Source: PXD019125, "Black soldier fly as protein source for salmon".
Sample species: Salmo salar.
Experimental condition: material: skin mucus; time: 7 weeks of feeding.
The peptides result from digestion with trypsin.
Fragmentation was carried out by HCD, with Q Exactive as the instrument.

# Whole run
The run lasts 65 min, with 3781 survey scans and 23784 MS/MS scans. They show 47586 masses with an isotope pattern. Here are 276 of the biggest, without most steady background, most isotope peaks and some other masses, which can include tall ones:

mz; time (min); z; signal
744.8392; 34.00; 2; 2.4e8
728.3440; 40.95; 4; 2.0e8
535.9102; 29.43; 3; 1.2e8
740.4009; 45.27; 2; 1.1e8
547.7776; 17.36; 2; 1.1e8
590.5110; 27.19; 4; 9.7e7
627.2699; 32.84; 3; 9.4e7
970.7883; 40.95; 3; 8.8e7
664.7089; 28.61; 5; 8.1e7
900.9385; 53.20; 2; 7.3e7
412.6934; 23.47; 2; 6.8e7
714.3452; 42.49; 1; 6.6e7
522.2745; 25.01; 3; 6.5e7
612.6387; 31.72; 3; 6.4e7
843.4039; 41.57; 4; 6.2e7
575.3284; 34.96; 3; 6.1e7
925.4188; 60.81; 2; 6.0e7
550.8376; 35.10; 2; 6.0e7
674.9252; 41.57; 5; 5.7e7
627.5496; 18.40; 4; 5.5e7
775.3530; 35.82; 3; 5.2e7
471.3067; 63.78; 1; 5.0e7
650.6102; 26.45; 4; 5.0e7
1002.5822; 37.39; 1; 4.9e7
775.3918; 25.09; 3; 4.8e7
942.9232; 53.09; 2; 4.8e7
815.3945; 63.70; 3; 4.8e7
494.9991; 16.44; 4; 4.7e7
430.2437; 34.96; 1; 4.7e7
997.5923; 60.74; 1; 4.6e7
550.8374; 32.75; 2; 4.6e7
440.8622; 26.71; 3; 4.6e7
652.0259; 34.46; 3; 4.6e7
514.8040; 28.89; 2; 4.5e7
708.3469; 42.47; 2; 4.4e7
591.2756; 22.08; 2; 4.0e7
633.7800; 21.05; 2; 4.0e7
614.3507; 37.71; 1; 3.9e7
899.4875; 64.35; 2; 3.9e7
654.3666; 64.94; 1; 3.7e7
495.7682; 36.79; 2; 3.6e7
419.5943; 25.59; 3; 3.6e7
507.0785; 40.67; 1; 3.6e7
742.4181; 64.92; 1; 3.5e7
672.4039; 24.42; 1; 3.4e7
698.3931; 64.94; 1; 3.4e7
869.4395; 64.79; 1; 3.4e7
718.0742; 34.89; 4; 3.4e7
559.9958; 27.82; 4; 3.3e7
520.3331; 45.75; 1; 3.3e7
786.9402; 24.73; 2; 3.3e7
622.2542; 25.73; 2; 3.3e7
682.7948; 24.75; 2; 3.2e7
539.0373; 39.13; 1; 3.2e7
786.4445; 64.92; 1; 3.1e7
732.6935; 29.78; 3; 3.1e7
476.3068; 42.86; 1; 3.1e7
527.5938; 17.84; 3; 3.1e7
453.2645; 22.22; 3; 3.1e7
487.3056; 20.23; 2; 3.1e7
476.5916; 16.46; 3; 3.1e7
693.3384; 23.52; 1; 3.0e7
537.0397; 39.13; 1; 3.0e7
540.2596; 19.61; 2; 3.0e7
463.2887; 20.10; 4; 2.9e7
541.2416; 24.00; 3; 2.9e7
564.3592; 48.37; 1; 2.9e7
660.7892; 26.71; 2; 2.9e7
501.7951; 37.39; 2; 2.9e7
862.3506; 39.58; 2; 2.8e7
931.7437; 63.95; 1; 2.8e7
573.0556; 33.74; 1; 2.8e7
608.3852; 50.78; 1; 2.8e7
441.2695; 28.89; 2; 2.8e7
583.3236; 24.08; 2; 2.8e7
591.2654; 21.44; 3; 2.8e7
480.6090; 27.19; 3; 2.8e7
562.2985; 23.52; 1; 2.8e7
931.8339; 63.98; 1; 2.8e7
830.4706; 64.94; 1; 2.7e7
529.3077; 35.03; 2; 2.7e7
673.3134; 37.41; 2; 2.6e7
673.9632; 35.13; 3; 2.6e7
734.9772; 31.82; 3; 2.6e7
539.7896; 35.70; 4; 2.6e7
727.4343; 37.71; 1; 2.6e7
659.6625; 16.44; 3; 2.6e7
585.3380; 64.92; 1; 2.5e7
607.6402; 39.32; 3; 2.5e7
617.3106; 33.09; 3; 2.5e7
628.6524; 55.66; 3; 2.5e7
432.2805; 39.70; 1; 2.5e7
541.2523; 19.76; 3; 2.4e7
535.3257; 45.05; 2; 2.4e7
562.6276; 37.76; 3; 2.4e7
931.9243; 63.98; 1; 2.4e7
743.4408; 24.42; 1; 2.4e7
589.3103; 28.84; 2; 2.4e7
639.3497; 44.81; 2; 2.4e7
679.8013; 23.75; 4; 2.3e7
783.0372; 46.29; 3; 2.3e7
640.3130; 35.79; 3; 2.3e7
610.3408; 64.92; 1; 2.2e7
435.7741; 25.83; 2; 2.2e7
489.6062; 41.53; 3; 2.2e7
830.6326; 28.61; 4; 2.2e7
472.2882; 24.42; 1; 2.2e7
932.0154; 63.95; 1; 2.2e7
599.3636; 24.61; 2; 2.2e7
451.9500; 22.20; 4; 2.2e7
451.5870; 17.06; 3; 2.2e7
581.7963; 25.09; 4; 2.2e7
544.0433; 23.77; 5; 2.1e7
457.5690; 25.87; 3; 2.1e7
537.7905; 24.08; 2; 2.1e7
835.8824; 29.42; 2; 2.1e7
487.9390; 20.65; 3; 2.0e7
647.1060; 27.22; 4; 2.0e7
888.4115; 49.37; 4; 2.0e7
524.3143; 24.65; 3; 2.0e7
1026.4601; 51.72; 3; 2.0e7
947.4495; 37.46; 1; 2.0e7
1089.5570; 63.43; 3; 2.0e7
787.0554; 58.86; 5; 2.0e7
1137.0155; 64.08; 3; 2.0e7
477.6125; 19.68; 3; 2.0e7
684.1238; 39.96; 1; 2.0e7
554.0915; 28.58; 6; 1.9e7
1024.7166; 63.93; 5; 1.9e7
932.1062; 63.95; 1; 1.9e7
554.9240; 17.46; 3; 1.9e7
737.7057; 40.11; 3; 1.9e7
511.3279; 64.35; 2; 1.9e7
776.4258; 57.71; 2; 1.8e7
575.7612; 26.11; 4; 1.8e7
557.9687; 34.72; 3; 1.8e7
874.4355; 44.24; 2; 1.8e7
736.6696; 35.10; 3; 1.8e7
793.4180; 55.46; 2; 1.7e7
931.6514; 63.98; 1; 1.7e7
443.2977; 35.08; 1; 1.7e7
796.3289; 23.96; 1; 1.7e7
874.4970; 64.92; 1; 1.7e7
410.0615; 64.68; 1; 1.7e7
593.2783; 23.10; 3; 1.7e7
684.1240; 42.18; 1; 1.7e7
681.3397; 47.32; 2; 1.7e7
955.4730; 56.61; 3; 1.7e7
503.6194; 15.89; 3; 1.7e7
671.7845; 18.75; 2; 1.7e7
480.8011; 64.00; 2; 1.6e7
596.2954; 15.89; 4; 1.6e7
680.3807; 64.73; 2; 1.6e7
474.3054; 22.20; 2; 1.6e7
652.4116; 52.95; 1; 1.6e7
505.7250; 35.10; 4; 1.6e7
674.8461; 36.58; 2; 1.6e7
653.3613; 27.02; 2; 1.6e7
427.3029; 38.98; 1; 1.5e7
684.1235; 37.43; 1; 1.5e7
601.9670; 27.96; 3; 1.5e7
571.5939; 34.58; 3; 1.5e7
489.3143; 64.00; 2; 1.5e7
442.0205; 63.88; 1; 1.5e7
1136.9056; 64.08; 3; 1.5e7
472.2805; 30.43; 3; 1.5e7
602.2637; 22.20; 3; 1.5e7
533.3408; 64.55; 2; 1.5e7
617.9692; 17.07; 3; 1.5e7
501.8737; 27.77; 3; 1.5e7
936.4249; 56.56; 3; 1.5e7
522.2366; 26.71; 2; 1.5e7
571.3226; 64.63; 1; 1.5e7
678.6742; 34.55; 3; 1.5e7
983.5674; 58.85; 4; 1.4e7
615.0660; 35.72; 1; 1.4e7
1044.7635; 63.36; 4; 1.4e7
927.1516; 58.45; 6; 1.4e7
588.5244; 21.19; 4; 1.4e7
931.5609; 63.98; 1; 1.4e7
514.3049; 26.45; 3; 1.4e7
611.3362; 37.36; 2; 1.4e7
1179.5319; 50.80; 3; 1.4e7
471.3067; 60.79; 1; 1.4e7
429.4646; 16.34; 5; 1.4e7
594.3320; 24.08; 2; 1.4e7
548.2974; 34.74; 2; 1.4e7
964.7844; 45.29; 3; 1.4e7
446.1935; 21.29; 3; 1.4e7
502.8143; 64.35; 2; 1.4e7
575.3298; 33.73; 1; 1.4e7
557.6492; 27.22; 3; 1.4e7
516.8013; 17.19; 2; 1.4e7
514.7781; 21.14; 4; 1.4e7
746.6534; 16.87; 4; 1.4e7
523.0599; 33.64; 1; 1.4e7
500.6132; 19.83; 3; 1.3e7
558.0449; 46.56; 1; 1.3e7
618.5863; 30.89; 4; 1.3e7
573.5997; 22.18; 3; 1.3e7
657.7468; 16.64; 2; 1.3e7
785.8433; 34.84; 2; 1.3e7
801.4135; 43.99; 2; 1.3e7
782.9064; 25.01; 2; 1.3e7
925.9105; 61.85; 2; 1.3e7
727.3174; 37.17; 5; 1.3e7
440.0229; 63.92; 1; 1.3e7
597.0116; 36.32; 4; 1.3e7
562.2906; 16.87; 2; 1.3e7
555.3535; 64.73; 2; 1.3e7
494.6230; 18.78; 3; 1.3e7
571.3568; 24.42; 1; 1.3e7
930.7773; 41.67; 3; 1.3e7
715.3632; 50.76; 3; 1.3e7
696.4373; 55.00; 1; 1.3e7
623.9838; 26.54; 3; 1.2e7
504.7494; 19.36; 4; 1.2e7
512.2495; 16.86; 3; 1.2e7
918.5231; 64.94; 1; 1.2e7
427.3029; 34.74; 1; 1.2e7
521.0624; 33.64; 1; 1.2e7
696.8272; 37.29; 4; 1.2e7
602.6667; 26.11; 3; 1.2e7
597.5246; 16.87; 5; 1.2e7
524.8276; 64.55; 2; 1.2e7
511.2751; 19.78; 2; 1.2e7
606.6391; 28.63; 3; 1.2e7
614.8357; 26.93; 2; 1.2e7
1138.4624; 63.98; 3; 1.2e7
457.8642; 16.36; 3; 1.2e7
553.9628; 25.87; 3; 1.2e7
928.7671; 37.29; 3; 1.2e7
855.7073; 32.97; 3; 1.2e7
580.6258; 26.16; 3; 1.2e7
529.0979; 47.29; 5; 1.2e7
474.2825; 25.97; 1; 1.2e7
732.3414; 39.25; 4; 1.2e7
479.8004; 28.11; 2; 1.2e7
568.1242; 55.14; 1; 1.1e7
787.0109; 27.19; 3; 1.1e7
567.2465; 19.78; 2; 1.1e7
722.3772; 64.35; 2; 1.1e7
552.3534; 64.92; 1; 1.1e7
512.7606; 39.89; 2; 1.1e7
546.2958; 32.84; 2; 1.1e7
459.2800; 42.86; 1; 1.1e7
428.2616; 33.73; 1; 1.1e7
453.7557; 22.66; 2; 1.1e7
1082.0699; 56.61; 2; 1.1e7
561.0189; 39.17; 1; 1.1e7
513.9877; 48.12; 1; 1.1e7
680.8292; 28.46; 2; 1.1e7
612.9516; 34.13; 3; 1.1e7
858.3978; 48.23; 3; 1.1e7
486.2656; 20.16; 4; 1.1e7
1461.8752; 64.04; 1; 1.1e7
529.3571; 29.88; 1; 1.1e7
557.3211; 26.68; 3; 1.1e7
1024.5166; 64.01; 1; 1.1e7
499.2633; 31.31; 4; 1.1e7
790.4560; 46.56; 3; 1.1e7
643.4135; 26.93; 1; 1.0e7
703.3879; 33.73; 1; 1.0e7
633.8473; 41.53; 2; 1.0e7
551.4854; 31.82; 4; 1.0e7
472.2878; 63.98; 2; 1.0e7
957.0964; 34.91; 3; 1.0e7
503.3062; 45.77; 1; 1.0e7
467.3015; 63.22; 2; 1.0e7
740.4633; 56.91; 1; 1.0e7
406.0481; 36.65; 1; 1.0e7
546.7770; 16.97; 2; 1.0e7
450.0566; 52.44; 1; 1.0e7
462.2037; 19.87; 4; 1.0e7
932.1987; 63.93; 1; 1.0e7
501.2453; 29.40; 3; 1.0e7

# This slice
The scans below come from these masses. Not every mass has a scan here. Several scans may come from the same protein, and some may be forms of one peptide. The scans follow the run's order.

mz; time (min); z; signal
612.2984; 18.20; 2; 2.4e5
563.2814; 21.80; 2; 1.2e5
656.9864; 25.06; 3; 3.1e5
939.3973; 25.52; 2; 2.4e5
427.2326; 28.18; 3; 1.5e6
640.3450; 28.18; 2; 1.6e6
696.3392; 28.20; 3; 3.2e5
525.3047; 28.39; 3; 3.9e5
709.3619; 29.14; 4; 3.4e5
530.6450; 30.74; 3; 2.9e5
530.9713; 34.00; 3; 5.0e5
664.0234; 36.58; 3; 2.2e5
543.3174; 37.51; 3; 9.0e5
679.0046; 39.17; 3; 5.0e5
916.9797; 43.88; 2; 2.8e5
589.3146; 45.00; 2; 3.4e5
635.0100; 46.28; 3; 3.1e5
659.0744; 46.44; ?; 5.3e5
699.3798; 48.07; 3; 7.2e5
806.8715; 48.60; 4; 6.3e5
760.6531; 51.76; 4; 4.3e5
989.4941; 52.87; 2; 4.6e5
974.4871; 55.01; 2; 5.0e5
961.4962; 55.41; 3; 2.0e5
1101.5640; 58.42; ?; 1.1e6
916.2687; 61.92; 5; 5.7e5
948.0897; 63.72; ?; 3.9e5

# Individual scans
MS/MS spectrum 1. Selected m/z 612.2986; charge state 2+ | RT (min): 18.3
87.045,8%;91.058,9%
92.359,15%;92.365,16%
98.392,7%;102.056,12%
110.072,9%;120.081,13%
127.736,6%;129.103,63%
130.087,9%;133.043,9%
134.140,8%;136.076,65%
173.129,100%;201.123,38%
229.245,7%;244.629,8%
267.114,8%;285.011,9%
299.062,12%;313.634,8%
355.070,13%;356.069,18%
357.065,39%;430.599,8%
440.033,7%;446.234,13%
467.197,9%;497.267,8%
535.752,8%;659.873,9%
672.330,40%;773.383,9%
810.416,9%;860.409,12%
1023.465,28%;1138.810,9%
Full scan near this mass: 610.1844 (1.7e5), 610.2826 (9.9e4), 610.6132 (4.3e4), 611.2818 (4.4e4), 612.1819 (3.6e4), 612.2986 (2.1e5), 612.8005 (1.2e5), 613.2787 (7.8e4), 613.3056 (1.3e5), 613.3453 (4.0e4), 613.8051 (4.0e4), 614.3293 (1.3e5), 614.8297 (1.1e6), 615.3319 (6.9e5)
Proposed peptide: TVYSTPESPSR
Confidence: 0.99
Source protein: Sciellin isoform X1 (scel, A0A1S3NV31)
Ion assignments: {"imm. E": 102.056, "imm. Y": 136.076, "a2": 173.129, "b2": 201.123, "y4": 446.234, "y6": 672.330, "y7": 773.383, "y8": 860.409, "y9": 1023.465}

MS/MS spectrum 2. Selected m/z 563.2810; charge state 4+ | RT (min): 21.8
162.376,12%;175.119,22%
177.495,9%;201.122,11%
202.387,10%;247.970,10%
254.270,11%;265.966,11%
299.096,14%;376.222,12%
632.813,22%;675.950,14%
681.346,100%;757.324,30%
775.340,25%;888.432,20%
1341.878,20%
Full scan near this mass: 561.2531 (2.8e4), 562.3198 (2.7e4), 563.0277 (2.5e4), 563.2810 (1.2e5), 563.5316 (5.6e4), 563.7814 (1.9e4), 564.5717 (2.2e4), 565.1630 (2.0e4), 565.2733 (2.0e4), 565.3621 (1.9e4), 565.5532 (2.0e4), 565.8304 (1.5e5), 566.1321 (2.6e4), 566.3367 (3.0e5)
Proposed peptide: MGERDVSLPAEYRPTEKDR with an M+1 precursor
Confidence: 0.60
Source protein: Calpastatin (ical, A0A1S3L9R0), if the peptide is right
Ion assignments: {"y1": 175.119, "SL internal": 201.122, "y10^2": 632.813, "y11^2": 681.346, "b7-H2O": 757.324, "b7": 775.340, "b8": 888.432}

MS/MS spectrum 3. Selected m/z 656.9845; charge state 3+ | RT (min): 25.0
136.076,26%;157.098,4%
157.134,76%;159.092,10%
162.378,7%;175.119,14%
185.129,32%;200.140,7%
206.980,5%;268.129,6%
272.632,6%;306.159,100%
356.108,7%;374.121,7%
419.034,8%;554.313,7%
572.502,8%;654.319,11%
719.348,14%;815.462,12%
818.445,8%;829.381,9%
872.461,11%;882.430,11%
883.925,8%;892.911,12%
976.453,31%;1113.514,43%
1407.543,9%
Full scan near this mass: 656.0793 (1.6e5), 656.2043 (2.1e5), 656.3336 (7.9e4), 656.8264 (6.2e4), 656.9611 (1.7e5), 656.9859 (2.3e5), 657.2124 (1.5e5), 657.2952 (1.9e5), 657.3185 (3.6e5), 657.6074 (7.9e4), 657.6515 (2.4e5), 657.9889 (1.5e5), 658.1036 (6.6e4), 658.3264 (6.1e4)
Proposed peptide: ALEDEAKVHEQQVADMR
Confidence: 0.90
Source protein: Myosin-9 (LOC106586497, A0ABM3DVN7)
Ion assignments: {"a2": 157.134, "y1": 175.119, "b2": 185.129, "AK internal": 200.140, "y2": 306.159, "EDE-H2O internal": 356.108, "EDE internal": 374.121, "y6": 719.348, "y15^2": 892.911, "y8": 976.453, "y9": 1113.514}

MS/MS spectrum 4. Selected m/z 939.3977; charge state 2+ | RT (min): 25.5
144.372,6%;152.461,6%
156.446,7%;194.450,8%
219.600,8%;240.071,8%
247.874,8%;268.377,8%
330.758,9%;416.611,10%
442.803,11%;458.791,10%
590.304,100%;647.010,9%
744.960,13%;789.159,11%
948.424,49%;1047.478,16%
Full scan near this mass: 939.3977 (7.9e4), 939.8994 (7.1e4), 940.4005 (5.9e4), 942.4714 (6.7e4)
Proposed peptide: SNADQDEAVDQDPNFGR
Confidence: 0.60
Source protein: Sciellin isoform X1 (scel, A0A1S3NV31), if the peptide is right
Ion assignments: {"y5": 590.304, "y8": 948.424, "y9": 1047.478}

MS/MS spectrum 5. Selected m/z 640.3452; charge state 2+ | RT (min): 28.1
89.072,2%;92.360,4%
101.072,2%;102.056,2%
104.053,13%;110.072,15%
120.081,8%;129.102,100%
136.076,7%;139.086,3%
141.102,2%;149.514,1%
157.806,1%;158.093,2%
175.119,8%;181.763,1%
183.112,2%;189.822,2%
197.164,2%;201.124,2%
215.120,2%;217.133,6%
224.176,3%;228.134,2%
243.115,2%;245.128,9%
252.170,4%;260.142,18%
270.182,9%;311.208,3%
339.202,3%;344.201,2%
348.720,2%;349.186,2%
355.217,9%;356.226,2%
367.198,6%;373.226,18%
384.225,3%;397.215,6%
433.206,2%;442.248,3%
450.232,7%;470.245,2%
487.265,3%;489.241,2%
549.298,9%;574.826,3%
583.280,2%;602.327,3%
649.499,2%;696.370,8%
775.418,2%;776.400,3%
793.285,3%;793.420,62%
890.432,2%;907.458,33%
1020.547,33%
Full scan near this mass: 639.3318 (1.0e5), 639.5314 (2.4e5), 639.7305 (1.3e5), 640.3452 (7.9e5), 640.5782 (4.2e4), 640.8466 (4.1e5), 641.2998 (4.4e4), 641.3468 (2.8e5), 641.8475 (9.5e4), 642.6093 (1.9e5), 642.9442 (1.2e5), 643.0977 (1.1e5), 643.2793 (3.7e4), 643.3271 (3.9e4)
Proposed peptide: MKLNPFVTSSR
Confidence: 0.99
Source protein: 60S ribosomal protein L26 (RL26, B5XBQ2)
Ion assignments: {"imm. M": 104.053, "imm. F": 120.081, "y1-NH3": 158.093, "y1": 175.119, "VT-H2O internal": 183.112, "VT internal": 201.124, "LN internal": 228.134, "b2-NH3": 243.115, "y2-NH3": 245.128, "b2": 260.142, "y3": 349.186, "b3-H2O": 355.217, "KLN internal": 356.226, "b3": 373.226, "y7^2": 397.215, "y4-NH3": 433.206, "y4": 450.232, "b4-NH3": 470.245, "b4": 487.265, "y5": 549.298, "y10^2": 574.826, "y6": 696.370, "y7-H2O": 775.418, "y7-NH3": 776.400, "y7": 793.420, "y8-NH3": 890.432, "y8": 907.458, "y9": 1020.547}

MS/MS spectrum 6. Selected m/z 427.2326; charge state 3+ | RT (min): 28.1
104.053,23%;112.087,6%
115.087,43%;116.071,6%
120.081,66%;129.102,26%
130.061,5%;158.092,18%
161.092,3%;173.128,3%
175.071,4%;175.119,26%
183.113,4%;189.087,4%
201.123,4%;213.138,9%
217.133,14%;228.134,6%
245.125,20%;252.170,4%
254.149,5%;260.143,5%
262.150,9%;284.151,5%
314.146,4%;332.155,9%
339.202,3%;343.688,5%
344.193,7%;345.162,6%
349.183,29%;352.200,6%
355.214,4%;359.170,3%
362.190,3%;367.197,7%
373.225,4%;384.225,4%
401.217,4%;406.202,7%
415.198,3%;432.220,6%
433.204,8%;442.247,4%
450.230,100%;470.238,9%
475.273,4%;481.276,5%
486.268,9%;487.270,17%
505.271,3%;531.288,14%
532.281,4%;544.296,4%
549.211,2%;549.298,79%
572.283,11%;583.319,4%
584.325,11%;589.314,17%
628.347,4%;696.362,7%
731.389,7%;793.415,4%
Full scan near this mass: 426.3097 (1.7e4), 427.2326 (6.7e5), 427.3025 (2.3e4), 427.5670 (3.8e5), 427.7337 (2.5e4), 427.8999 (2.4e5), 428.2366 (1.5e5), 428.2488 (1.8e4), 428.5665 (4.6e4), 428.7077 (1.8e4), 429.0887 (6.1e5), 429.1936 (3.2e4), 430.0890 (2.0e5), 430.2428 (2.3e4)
Same neutral mass as scan 5, in a different charge state and at about the same time. Shared peaks include scan 5's b3, b4, y1, y3, y4, y5, y6 and y7.
Proposed peptide: MKLNPFVTSSR
Confidence: 0.99
Source protein: 60S ribosomal protein L26 (RL26, B5XBQ2)
Ion assignments: {"imm. M": 104.053, "imm. R-NH3": 112.087, "imm. F": 120.081, "y1-NH3": 158.092, "TS-CO internal": 161.092, "VT-CO internal": 173.128, "SS internal": 175.071, "y1": 175.119, "VT-H2O internal": 183.113, "TS internal": 189.087, "VT internal": 201.123, "LN internal": 228.134, "y2-NH3": 245.125, "b2": 260.143, "y2": 262.150, "b5-NH3^2": 284.151, "y3-NH3": 332.155, "y3": 349.183, "b3-H2O": 355.214, "NPF internal": 359.170, "b3": 373.225, "y4-H2O": 432.220, "y4-NH3": 433.204, "y4": 450.230, "b4-NH3": 470.238, "b4": 487.270, "y5-H2O": 531.288, "y5": 549.298, "b5": 584.325, "y6": 696.362, "b6": 731.389, "y7": 793.415}

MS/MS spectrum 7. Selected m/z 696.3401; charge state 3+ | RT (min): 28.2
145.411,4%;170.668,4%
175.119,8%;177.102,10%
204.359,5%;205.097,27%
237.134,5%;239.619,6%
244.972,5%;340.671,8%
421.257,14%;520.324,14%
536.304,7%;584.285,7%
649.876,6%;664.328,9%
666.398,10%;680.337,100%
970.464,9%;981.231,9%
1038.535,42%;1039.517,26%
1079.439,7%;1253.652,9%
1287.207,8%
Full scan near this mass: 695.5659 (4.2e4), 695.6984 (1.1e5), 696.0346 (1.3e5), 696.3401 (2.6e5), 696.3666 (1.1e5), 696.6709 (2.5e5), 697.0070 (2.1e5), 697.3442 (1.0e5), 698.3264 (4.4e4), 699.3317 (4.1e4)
Proposed peptide: FGGSQDELSKGSTLPSTYGR
Confidence: 0.90
Source protein: Sciellin isoform X1 (scel, A0A1S3NV31)
Ion assignments: {"y1": 175.119, "a2": 177.102, "b2": 205.097, "y6^2": 340.671, "y6": 680.337, "y19^2": 970.464, "y10": 1038.535, "y12": 1253.652}

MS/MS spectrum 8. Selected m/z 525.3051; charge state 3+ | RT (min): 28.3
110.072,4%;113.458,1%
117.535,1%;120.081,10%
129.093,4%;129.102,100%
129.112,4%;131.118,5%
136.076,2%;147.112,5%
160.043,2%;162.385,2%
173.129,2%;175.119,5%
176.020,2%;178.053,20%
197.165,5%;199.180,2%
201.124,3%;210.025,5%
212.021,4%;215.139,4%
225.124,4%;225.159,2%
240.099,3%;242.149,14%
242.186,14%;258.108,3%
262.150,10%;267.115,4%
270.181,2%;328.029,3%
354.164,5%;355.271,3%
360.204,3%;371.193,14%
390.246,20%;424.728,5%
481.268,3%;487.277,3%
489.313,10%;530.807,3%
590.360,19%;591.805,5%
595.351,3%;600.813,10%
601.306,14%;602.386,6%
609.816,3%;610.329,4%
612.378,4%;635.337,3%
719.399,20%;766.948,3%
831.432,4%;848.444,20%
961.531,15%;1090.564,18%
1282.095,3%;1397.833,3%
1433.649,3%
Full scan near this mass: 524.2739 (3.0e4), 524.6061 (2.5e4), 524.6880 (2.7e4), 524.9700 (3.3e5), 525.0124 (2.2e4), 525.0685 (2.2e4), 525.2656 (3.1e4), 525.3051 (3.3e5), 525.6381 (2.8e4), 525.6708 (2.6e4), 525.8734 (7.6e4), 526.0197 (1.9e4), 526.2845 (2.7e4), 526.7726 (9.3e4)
Proposed peptide: LKLQELEETVKSR with an M+1 precursor
Confidence: 0.99
Source protein: a variant or close relative of Myosin-9 (LOC106586497, A0ABM3DVN7)
Ion assignments: {"imm. R": 129.112, "TV-CO internal": 173.129, "y1": 175.119, "TV internal": 201.124, "b2-NH3": 225.159, "QE-H2O internal": 240.099, "LQ internal": 242.149, "b2": 242.186, "QE internal": 258.108, "y2": 262.150, "b3": 355.271, "y6^2": 360.204, "LQE internal": 371.193, "y3": 390.246, "y7^2": 424.728, "y8^2": 481.268, "y12^3": 487.277, "y4": 489.313, "y5": 590.360, "b5-NH3": 595.351, "y10-H2O^2": 600.813, "y10-NH3^2": 601.306, "y10^2": 609.816, "b5": 612.378, "y6": 719.399, "y7": 848.444, "y8": 961.531, "y9": 1090.564}

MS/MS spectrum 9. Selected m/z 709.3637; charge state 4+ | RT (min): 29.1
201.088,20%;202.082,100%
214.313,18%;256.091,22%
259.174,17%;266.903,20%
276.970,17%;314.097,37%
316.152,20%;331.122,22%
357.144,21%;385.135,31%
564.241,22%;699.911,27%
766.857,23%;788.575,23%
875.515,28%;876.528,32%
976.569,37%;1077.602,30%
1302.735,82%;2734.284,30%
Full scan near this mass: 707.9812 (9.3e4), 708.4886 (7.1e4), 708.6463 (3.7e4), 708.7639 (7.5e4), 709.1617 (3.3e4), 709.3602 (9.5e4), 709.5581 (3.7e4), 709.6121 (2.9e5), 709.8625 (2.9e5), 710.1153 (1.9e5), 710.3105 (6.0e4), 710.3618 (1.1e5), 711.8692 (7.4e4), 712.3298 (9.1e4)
Proposed peptide: SNEALDSAETADLKSPQTTTSVEALKK
Confidence: 0.60
Source protein: Sciellin isoform X1 (scel, A0A1S3NV31), if the peptide is right
Ion assignments: {"EA internal": 201.088, "b2": 202.082, "b3-NH3": 314.097, "LDS internal": 316.152, "b3": 331.122, "b4-NH3": 385.135, "b15^2": 766.857, "y8": 875.515, "y9": 976.569, "y10": 1077.602, "y12": 1302.735}

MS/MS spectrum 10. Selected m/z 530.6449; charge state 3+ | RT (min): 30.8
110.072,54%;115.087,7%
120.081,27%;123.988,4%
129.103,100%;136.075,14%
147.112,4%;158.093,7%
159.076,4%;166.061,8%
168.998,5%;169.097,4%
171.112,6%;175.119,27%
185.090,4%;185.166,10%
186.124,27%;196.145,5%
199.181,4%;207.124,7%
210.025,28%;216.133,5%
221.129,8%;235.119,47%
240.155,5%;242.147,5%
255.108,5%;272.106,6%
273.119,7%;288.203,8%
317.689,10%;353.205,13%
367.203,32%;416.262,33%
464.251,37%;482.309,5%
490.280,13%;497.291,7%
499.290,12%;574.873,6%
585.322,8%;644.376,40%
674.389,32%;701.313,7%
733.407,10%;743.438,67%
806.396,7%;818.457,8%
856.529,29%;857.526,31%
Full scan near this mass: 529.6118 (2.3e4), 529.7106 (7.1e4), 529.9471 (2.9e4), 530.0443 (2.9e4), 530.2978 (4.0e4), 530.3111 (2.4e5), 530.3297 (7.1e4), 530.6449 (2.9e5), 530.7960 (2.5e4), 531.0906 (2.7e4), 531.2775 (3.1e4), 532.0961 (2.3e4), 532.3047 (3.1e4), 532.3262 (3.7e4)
Proposed peptide: AGKLEPHLVLDQLR with an M+1 precursor
Confidence: 0.98
Source protein: Myosin-9 (LOC106586497, A0ABM3DVN7)
Ion assignments: {"imm. H": 110.072, "b3-H2O^2": 120.081, "y1-NH3": 158.093, "y1": 175.119, "GK internal": 186.124, "PH-CO internal": 207.124, "PH internal": 235.119, "y2": 288.203, "b7^2": 367.203, "y3": 416.262, "y8^2": 497.291, "b5": 499.290, "y5": 644.376, "b7": 733.407, "y6": 743.438, "y7": 856.529, "y7 M+1": 857.526}

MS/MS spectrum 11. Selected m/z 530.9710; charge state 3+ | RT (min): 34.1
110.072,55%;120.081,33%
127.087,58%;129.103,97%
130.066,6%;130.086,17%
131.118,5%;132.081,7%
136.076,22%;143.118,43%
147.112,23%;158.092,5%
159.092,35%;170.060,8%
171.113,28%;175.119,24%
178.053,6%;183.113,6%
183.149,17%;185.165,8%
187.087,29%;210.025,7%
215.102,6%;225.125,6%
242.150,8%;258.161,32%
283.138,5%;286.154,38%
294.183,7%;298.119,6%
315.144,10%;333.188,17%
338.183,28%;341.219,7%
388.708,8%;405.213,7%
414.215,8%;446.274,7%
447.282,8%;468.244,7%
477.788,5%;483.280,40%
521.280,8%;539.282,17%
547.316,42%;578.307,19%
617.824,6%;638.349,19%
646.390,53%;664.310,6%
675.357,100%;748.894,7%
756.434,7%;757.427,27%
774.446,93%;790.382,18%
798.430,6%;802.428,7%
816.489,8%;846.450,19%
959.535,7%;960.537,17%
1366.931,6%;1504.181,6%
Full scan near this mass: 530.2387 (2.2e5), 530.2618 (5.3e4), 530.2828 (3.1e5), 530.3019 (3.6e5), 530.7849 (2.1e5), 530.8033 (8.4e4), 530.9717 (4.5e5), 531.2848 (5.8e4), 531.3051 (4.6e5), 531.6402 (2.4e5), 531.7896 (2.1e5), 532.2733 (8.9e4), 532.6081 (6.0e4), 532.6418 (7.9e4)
Proposed peptide: KVIQYLAHVASSFK
Confidence: 0.99
Source protein: Myosin-9 (LOC106586497, A0ABM3DVN7)
Ion assignments: {"imm. H": 110.072, "imm. F": 120.081, "y1-H2O": 129.103, "y1-NH3": 130.086, "imm. Y": 136.076, "y1": 147.112, "y2": 294.183, "y4": 468.244, "y5-H2O": 521.280, "y5": 539.282, "y6": 638.349, "b7": 816.489, "y8": 846.450, "y9": 959.535}

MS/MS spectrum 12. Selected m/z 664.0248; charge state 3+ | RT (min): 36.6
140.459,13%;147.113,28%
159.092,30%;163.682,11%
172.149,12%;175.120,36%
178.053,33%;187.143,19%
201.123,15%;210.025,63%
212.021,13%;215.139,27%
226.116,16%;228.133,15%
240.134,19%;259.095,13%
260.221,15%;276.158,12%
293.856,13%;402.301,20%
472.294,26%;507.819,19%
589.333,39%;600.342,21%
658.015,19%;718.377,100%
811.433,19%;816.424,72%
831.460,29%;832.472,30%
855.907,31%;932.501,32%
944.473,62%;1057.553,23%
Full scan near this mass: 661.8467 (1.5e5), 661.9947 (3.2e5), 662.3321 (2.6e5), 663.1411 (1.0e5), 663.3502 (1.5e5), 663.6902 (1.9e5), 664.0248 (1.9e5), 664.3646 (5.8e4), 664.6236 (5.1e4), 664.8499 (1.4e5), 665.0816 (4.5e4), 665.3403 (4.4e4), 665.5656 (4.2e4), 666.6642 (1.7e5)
Proposed peptide: RTTLQTDQLTIELTAER with an M+1 precursor
Confidence: 0.99
Source protein: a variant or close relative of Myosin-9 (LOC106586497, A0ABM3DVN7)
Ion assignments: {"y1": 175.120, "TL-CO internal": 187.143, "TL internal": 215.139, "b4-NH3^2": 228.133, "b4": 472.294, "y5": 589.333, "b5": 600.342, "precursor-NH3^3": 658.015, "y6": 718.377, "b7": 816.424, "y7": 831.460, "y8": 932.501, "b8": 944.473, "b9": 1057.553}

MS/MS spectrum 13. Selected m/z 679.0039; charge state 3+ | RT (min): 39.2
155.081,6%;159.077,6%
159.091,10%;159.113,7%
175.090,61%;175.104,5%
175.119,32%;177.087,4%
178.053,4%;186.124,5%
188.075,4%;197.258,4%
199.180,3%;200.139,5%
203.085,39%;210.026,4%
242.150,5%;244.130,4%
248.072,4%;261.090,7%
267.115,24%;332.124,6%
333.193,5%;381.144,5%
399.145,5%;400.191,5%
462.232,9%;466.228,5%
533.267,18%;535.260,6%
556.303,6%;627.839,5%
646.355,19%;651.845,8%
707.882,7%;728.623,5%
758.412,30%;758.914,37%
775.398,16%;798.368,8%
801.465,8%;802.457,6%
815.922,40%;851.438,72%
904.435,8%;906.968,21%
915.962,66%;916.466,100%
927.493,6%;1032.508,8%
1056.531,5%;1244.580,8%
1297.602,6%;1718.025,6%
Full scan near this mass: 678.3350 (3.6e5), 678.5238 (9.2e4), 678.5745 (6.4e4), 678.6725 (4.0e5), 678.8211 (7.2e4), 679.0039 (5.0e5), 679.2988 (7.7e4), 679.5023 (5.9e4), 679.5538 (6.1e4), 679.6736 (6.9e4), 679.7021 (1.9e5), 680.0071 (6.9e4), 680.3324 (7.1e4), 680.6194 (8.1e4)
Proposed peptide: AMEADTIRLQEELASAER with an M+2 precursor
Confidence: 0.99
Source protein: a variant or close relative of Myosin-9 (LOC106586497, A0ABM3DVN7)
Ion assignments: {"AS internal": 159.077, "a2": 175.090, "y1": 175.119, "b2": 203.085, "LQ internal": 242.150, "ME internal": 261.090, "b3": 332.124, "y4": 462.232, "y5": 533.267, "y6": 646.355, "y12^2": 707.882, "y13^2": 758.412, "y13^2 M+1": 758.914, "y7": 775.398, "y14^2": 815.922, "y15^2": 851.438, "y8": 904.435, "y16-H2O^2": 906.968, "y16^2": 915.962, "y16^2 M+1": 916.466, "y9": 1032.508}

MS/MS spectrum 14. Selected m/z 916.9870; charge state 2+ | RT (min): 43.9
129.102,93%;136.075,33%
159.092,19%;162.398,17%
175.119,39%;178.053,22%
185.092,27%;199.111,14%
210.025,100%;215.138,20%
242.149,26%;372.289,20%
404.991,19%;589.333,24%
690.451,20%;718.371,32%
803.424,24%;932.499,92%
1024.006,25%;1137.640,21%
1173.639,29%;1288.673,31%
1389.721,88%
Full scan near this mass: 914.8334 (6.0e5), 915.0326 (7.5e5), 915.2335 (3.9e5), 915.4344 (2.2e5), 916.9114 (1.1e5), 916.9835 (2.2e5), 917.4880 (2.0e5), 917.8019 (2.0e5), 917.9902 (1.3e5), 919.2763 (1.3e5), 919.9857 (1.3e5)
Proposed peptide: TTLQTDQLTIELTAER
Confidence: 0.90
Source protein: a variant or close relative of Myosin-9 (LOC106586497, A0ABM3DVN7)
Ion assignments: {"y1": 175.119, "b2-H2O": 185.092, "TL internal": 215.138, "LQ internal": 242.149, "y5": 589.333, "y6": 718.371, "y8": 932.499, "y10": 1173.639, "y11": 1288.673, "y12": 1389.721}

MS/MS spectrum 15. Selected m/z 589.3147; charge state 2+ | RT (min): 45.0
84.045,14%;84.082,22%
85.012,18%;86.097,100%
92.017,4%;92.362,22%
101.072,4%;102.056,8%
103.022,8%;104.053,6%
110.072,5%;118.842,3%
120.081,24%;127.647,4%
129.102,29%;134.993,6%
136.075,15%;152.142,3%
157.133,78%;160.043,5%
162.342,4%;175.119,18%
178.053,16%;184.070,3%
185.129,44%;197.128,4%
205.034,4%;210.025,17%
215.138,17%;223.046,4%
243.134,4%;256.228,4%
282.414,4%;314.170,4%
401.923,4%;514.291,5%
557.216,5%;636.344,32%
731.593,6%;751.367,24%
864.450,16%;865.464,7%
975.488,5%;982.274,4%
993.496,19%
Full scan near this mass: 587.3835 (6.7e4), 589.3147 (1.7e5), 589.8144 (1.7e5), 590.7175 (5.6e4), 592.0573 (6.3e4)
Proposed peptide: ALELDSNLFR
Confidence: 0.99
Source protein: Myosin-9 (LOC106586497, A0ABM3DVN7)
Ion assignments: {"imm. E-H2O": 84.045, "imm. L/I": 86.097, "imm. E": 102.056, "imm. F": 120.081, "a2": 157.133, "y1": 175.119, "b2": 185.129, "LE-CO internal": 215.138, "LE internal": 243.134, "b3": 314.170, "y5": 636.344, "y6": 751.367, "y7": 864.450, "y8-H2O": 975.488, "y8": 993.496}

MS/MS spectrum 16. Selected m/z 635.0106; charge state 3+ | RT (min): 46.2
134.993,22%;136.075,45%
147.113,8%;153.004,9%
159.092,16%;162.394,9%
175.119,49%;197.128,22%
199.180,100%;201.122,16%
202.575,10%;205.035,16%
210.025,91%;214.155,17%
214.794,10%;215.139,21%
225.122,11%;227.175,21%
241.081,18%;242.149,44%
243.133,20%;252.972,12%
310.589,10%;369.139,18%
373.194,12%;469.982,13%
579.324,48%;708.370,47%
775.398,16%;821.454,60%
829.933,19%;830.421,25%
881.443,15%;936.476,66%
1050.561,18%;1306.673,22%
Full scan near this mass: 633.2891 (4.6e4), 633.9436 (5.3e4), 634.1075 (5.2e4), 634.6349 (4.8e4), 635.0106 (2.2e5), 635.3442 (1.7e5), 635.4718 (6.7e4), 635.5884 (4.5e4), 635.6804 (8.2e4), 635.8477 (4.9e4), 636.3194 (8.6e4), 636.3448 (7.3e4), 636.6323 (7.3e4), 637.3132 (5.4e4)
Proposed peptide: ILQLEEQLDLEFKER
Confidence: 0.99
Source protein: a variant or close relative of Myosin-9 (LOC106586497, A0ABM3DVN7)
Ion assignments: {"y1": 175.119, "a2": 199.180, "LQ-CO internal": 214.155, "LE-CO internal": 215.139, "LE-H2O internal": 225.122, "b2": 227.175, "LQ internal": 242.149, "LE internal": 243.133, "y4": 579.324, "y5": 708.370, "y6": 821.454, "y13-NH3^2": 830.421, "y7": 936.476, "y10": 1306.673}

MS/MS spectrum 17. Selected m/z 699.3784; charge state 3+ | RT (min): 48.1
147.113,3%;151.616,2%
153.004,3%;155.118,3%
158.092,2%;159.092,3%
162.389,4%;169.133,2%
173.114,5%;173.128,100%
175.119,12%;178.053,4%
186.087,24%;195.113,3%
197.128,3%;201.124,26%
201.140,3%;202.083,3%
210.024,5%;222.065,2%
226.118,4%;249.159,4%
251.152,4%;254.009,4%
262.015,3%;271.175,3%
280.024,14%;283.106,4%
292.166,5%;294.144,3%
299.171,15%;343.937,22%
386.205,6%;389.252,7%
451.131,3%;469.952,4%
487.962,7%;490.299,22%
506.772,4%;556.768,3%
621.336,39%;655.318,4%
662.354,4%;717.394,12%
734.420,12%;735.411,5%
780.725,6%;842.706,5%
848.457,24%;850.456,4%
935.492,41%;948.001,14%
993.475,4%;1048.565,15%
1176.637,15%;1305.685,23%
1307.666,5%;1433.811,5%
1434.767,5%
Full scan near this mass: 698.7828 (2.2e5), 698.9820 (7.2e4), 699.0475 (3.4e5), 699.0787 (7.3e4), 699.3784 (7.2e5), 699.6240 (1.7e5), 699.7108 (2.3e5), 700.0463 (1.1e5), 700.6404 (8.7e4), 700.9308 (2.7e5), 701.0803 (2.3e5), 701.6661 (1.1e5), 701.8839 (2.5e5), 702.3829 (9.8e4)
Proposed peptide: TVGQLYKEQLSNLMTTLR with an M+1 precursor
Confidence: 0.99
Source protein: Myosin-9 (LOC106586497, A0ABM3DVN7)
Ion assignments: {"y1-NH3": 158.092, "a2": 173.128, "y1": 175.119, "GQ internal": 186.087, "b2": 201.124, "SN internal": 202.083, "y2-NH3": 271.175, "YK internal": 292.166, "GQL internal": 299.171, "b4": 386.205, "y3": 389.252, "y4": 490.299, "y5": 621.336, "b6": 662.354, "y12^2": 717.394, "y6": 734.420, "y7": 848.457, "y8": 935.492, "y16^2": 948.001, "y9": 1048.565, "y10": 1176.637, "y11": 1305.685}

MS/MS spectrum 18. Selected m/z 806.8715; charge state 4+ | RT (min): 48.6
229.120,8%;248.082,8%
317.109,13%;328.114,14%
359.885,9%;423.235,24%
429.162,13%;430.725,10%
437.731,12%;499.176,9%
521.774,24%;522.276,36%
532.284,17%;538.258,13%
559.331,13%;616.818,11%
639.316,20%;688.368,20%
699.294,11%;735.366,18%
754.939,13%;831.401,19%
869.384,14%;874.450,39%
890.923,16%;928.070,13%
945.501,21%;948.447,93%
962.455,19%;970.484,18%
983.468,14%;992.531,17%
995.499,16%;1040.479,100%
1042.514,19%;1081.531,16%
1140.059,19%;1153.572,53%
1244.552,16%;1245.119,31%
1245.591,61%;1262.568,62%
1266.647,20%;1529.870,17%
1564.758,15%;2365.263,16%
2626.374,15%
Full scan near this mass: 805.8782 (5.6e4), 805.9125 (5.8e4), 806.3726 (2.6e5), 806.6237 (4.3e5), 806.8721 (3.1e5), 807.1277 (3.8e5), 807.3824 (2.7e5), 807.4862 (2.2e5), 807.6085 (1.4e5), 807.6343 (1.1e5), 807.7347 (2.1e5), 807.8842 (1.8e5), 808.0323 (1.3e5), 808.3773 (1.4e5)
Proposed peptide: NSDQASMPDDTAAQKVC[+57.0215]HLLGMNVTDFTR with an M+2 precursor
Confidence: 0.90
Source protein: Myosin-9 (LOC106586497, A0ABM3DVN7)
Ion assignments: {"b3": 317.109, "PDD internal": 328.114, "y3": 423.235, "PDDT internal": 429.162, "b5-NH3": 499.176, "y4": 538.258, "y5": 639.316, "y8": 983.468, "y17^2": 995.499, "y9": 1040.479, "y19^2": 1081.531, "y10": 1153.572, "y22^2": 1245.119, "y11": 1266.647}

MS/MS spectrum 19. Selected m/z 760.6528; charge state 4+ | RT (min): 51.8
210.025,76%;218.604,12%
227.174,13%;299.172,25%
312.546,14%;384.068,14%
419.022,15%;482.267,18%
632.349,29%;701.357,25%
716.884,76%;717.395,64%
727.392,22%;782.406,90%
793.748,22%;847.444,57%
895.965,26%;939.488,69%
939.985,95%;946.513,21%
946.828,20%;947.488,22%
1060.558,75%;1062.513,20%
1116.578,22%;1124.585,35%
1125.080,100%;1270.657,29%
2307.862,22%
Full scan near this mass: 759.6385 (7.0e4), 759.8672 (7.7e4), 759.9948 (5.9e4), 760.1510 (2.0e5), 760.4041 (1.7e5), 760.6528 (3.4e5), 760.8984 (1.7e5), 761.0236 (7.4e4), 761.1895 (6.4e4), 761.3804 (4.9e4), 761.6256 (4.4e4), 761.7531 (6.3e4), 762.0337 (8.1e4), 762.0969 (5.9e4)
Proposed peptide: TVGQLYKEQLSNLMTTLRNTNPNFVR with an M+2 precursor
Confidence: 0.75
Other contenders: TVGQLYKEQ[+0.9840]LSNLMTTLRNTNPNFVR with an M+1 precursor (0.15)
Source protein: Myosin-9 (LOC106586497, A0ABM3DVN7)
Ion assignments for the leading candidate: {"GQL internal": 299.172, "b5-NH3": 482.267, "y5": 632.349, "y12^2": 716.884, "y13^2": 782.406, "y7": 847.444, "y15^2": 895.965, "y16^2": 939.488, "y16^2 M+1": 939.985, "y24^3": 946.513, "y19^2": 1124.585, "y19^2 M+1": 1125.080}

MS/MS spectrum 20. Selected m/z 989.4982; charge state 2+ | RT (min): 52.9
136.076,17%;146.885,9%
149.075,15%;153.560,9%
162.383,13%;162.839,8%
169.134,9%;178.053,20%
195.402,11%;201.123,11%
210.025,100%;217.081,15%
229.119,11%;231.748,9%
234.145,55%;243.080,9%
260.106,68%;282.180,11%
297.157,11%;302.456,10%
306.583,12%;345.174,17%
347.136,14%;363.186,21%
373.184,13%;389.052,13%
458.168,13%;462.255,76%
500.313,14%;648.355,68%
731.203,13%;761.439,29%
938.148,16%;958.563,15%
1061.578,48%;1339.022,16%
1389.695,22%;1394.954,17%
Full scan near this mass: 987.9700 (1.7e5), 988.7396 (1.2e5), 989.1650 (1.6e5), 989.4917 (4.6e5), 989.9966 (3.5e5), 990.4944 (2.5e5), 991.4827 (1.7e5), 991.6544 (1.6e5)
Proposed peptide: MQSELDNVNSVLSVVESK
Confidence: 0.99
Source protein: a variant or close relative of Myosin-9 (LOC106586497, A0ABM3DVN7)
Ion assignments: {"LS internal": 201.123, "SE internal": 217.081, "LD internal": 229.119, "y2": 234.145, "b2-NH3": 243.080, "b2": 260.106, "y3-H2O": 345.174, "b3": 347.136, "y3": 363.186, "b4-H2O": 458.168, "y4": 462.255, "y6": 648.355, "y7": 761.439, "y10": 1061.578}

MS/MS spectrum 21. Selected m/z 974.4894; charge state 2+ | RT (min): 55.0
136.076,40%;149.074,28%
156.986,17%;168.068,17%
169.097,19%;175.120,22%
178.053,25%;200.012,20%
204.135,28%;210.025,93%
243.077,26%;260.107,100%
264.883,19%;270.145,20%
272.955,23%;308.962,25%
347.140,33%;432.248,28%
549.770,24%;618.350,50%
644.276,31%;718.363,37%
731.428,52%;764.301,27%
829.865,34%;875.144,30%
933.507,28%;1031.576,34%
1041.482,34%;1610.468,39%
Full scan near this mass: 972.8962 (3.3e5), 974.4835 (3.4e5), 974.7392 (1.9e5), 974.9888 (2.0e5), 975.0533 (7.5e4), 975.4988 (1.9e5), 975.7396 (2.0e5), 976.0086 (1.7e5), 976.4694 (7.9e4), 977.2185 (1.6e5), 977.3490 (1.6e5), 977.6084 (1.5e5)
Proposed peptide: MQSELDNVNSVLSVVEGK
Confidence: 0.90
Source protein: Myosin-9 (LOC106586497, A0ABM3DVN7)
Ion assignments: {"y2": 204.135, "b2": 260.107, "b3": 347.140, "y4": 432.248, "y6": 618.350, "y7": 731.428, "y10": 1031.576}

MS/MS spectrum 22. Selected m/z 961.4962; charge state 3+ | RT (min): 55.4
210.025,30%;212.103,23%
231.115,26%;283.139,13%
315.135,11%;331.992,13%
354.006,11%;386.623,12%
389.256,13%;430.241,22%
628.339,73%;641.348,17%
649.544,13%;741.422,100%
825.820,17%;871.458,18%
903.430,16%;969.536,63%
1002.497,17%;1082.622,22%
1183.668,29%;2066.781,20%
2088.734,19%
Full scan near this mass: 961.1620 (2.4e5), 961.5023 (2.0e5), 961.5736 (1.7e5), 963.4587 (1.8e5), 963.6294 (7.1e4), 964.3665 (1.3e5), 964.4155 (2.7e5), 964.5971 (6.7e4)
Proposed peptide: VMMPETTLVSPNAAGAGATIIDIPTPGTR with an M+1 precursor
Confidence: 0.80
Other contenders: VMMPETTLVSPN[+0.9840]AAGAGATIIDIPTPGTR (0.10)
Source protein: Calpastatin (ical, A0A1S3L9R0)
Ion assignments for the leading candidate: {"PN internal": 212.103, "b2": 231.115, "PNA internal": 283.139, "y4": 430.241, "y6": 628.339, "PETTLV internal": 641.348, "y7": 741.422, "b8": 903.430, "y9": 969.536, "b9": 1002.497, "y10": 1082.622, "y11": 1183.668}

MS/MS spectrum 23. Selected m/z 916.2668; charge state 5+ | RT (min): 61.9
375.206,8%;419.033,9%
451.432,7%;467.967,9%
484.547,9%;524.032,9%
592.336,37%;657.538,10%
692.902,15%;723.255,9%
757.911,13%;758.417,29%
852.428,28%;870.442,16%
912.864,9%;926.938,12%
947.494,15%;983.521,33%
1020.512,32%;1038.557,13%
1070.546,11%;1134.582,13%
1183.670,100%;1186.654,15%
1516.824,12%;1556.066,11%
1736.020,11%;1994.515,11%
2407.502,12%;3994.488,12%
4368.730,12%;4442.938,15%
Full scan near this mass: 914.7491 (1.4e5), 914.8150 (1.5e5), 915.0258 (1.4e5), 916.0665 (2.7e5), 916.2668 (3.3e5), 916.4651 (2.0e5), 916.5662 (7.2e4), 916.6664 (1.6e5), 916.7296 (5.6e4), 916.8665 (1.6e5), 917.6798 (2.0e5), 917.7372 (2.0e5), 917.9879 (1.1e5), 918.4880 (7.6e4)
Proposed peptide: FLTHGNVTIPGQQDRDLFVETMDAFNIMSIPEEERIGLLK with an M+3 precursor
Confidence: 0.50
Other contenders: FLTHGNVTIPGQQDRDLFVETMDAFN[+0.9840]IMSIPEEERIGLLK with an M+2 precursor (0.10)
Source protein: Myosin-9 (LOC106586497, A0ABM3DVN7), if the peptide is right
Ion assignments for the leading candidate: {"y10^2": 592.336, "y13^2": 757.911, "y13^2 M+1": 758.417, "b8-H2O": 852.428, "b8": 870.442, "b9": 983.521, "b18^2": 1020.512, "y10": 1183.670}

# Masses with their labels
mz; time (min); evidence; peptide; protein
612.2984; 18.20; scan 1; TVYSTPESPSR; scel
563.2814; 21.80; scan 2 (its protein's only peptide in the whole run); MGERDVSLPAEYRPTEKDR with an M+1 precursor (uncertain); ical, if the peptide is right (rests on one peptide)
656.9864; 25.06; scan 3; ALEDEAKVHEQQVADMR; Myosin-9 (A0ABM3DVN7)
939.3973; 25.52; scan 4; SNADQDEAVDQDPNFGR (uncertain); scel, if the peptide is right
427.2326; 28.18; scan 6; MKLNPFVTSSR; RL26
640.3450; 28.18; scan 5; MKLNPFVTSSR; RL26
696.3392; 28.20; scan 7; FGGSQDELSKGSTLPSTYGR; scel
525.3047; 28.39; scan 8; LKLQELEETVKSR with an M+1 precursor; a variant or close relative of Myosin-9 (A0ABM3DVN7)
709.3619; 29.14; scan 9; SNEALDSAETADLKSPQTTTSVEALKK (uncertain); scel, if the peptide is right
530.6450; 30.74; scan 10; AGKLEPHLVLDQLR with an M+1 precursor; Myosin-9 (A0ABM3DVN7)
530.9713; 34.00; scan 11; KVIQYLAHVASSFK; Myosin-9 (A0ABM3DVN7)
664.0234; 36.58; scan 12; RTTLQTDQLTIELTAER with an M+1 precursor; a variant or close relative of Myosin-9 (A0ABM3DVN7)
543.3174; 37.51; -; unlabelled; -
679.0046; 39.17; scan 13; AMEADTIRLQEELASAER with an M+2 precursor; a variant or close relative of Myosin-9 (A0ABM3DVN7)
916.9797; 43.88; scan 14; TTLQTDQLTIELTAER; a variant or close relative of Myosin-9 (A0ABM3DVN7)
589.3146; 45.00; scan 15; ALELDSNLFR; Myosin-9 (A0ABM3DVN7)
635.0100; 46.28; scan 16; ILQLEEQLDLEFKER; a variant or close relative of Myosin-9 (A0ABM3DVN7)
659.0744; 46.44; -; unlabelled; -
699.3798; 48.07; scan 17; TVGQLYKEQLSNLMTTLR with an M+1 precursor; Myosin-9 (A0ABM3DVN7)
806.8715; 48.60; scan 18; NSDQASMPDDTAAQKVC[+57.0215]HLLGMNVTDFTR with an M+2 precursor; Myosin-9 (A0ABM3DVN7)
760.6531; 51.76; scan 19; TVGQLYKEQLSNLMTTLRNTNPNFVR with an M+2 precursor (uncertain); Myosin-9 (A0ABM3DVN7)
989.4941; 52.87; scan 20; MQSELDNVNSVLSVVESK; a variant or close relative of Myosin-9 (A0ABM3DVN7)
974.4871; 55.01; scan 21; MQSELDNVNSVLSVVEGK; Myosin-9 (A0ABM3DVN7)
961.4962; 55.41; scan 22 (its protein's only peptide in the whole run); VMMPETTLVSPNAAGAGATIIDIPTPGTR with an M+1 precursor (uncertain); ical (rests on one peptide)
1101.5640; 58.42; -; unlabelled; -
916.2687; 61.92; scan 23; FLTHGNVTIPGQQDRDLFVETMDAFNIMSIPEEERIGLLK with an M+3 precursor (only a guess); Myosin-9 (A0ABM3DVN7), if the peptide is right
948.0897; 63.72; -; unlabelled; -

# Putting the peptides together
- Scans 1 and 7: 2 peptides of Sciellin isoform X1 (scel, A0A1S3NV31). These scans cover residues 94-113 and 388-398 of its 473 residues. Scans 4 and 9 may belong here too.
- Scans 3, 8, 10, 11, 12, 13, 14, 15, 16, 17, 18, 19, 20 and 21: 14 peptides of Myosin-9 (LOC106586497, A0ABM3DVN7) or of its close relatives. Scan 23 may belong here too.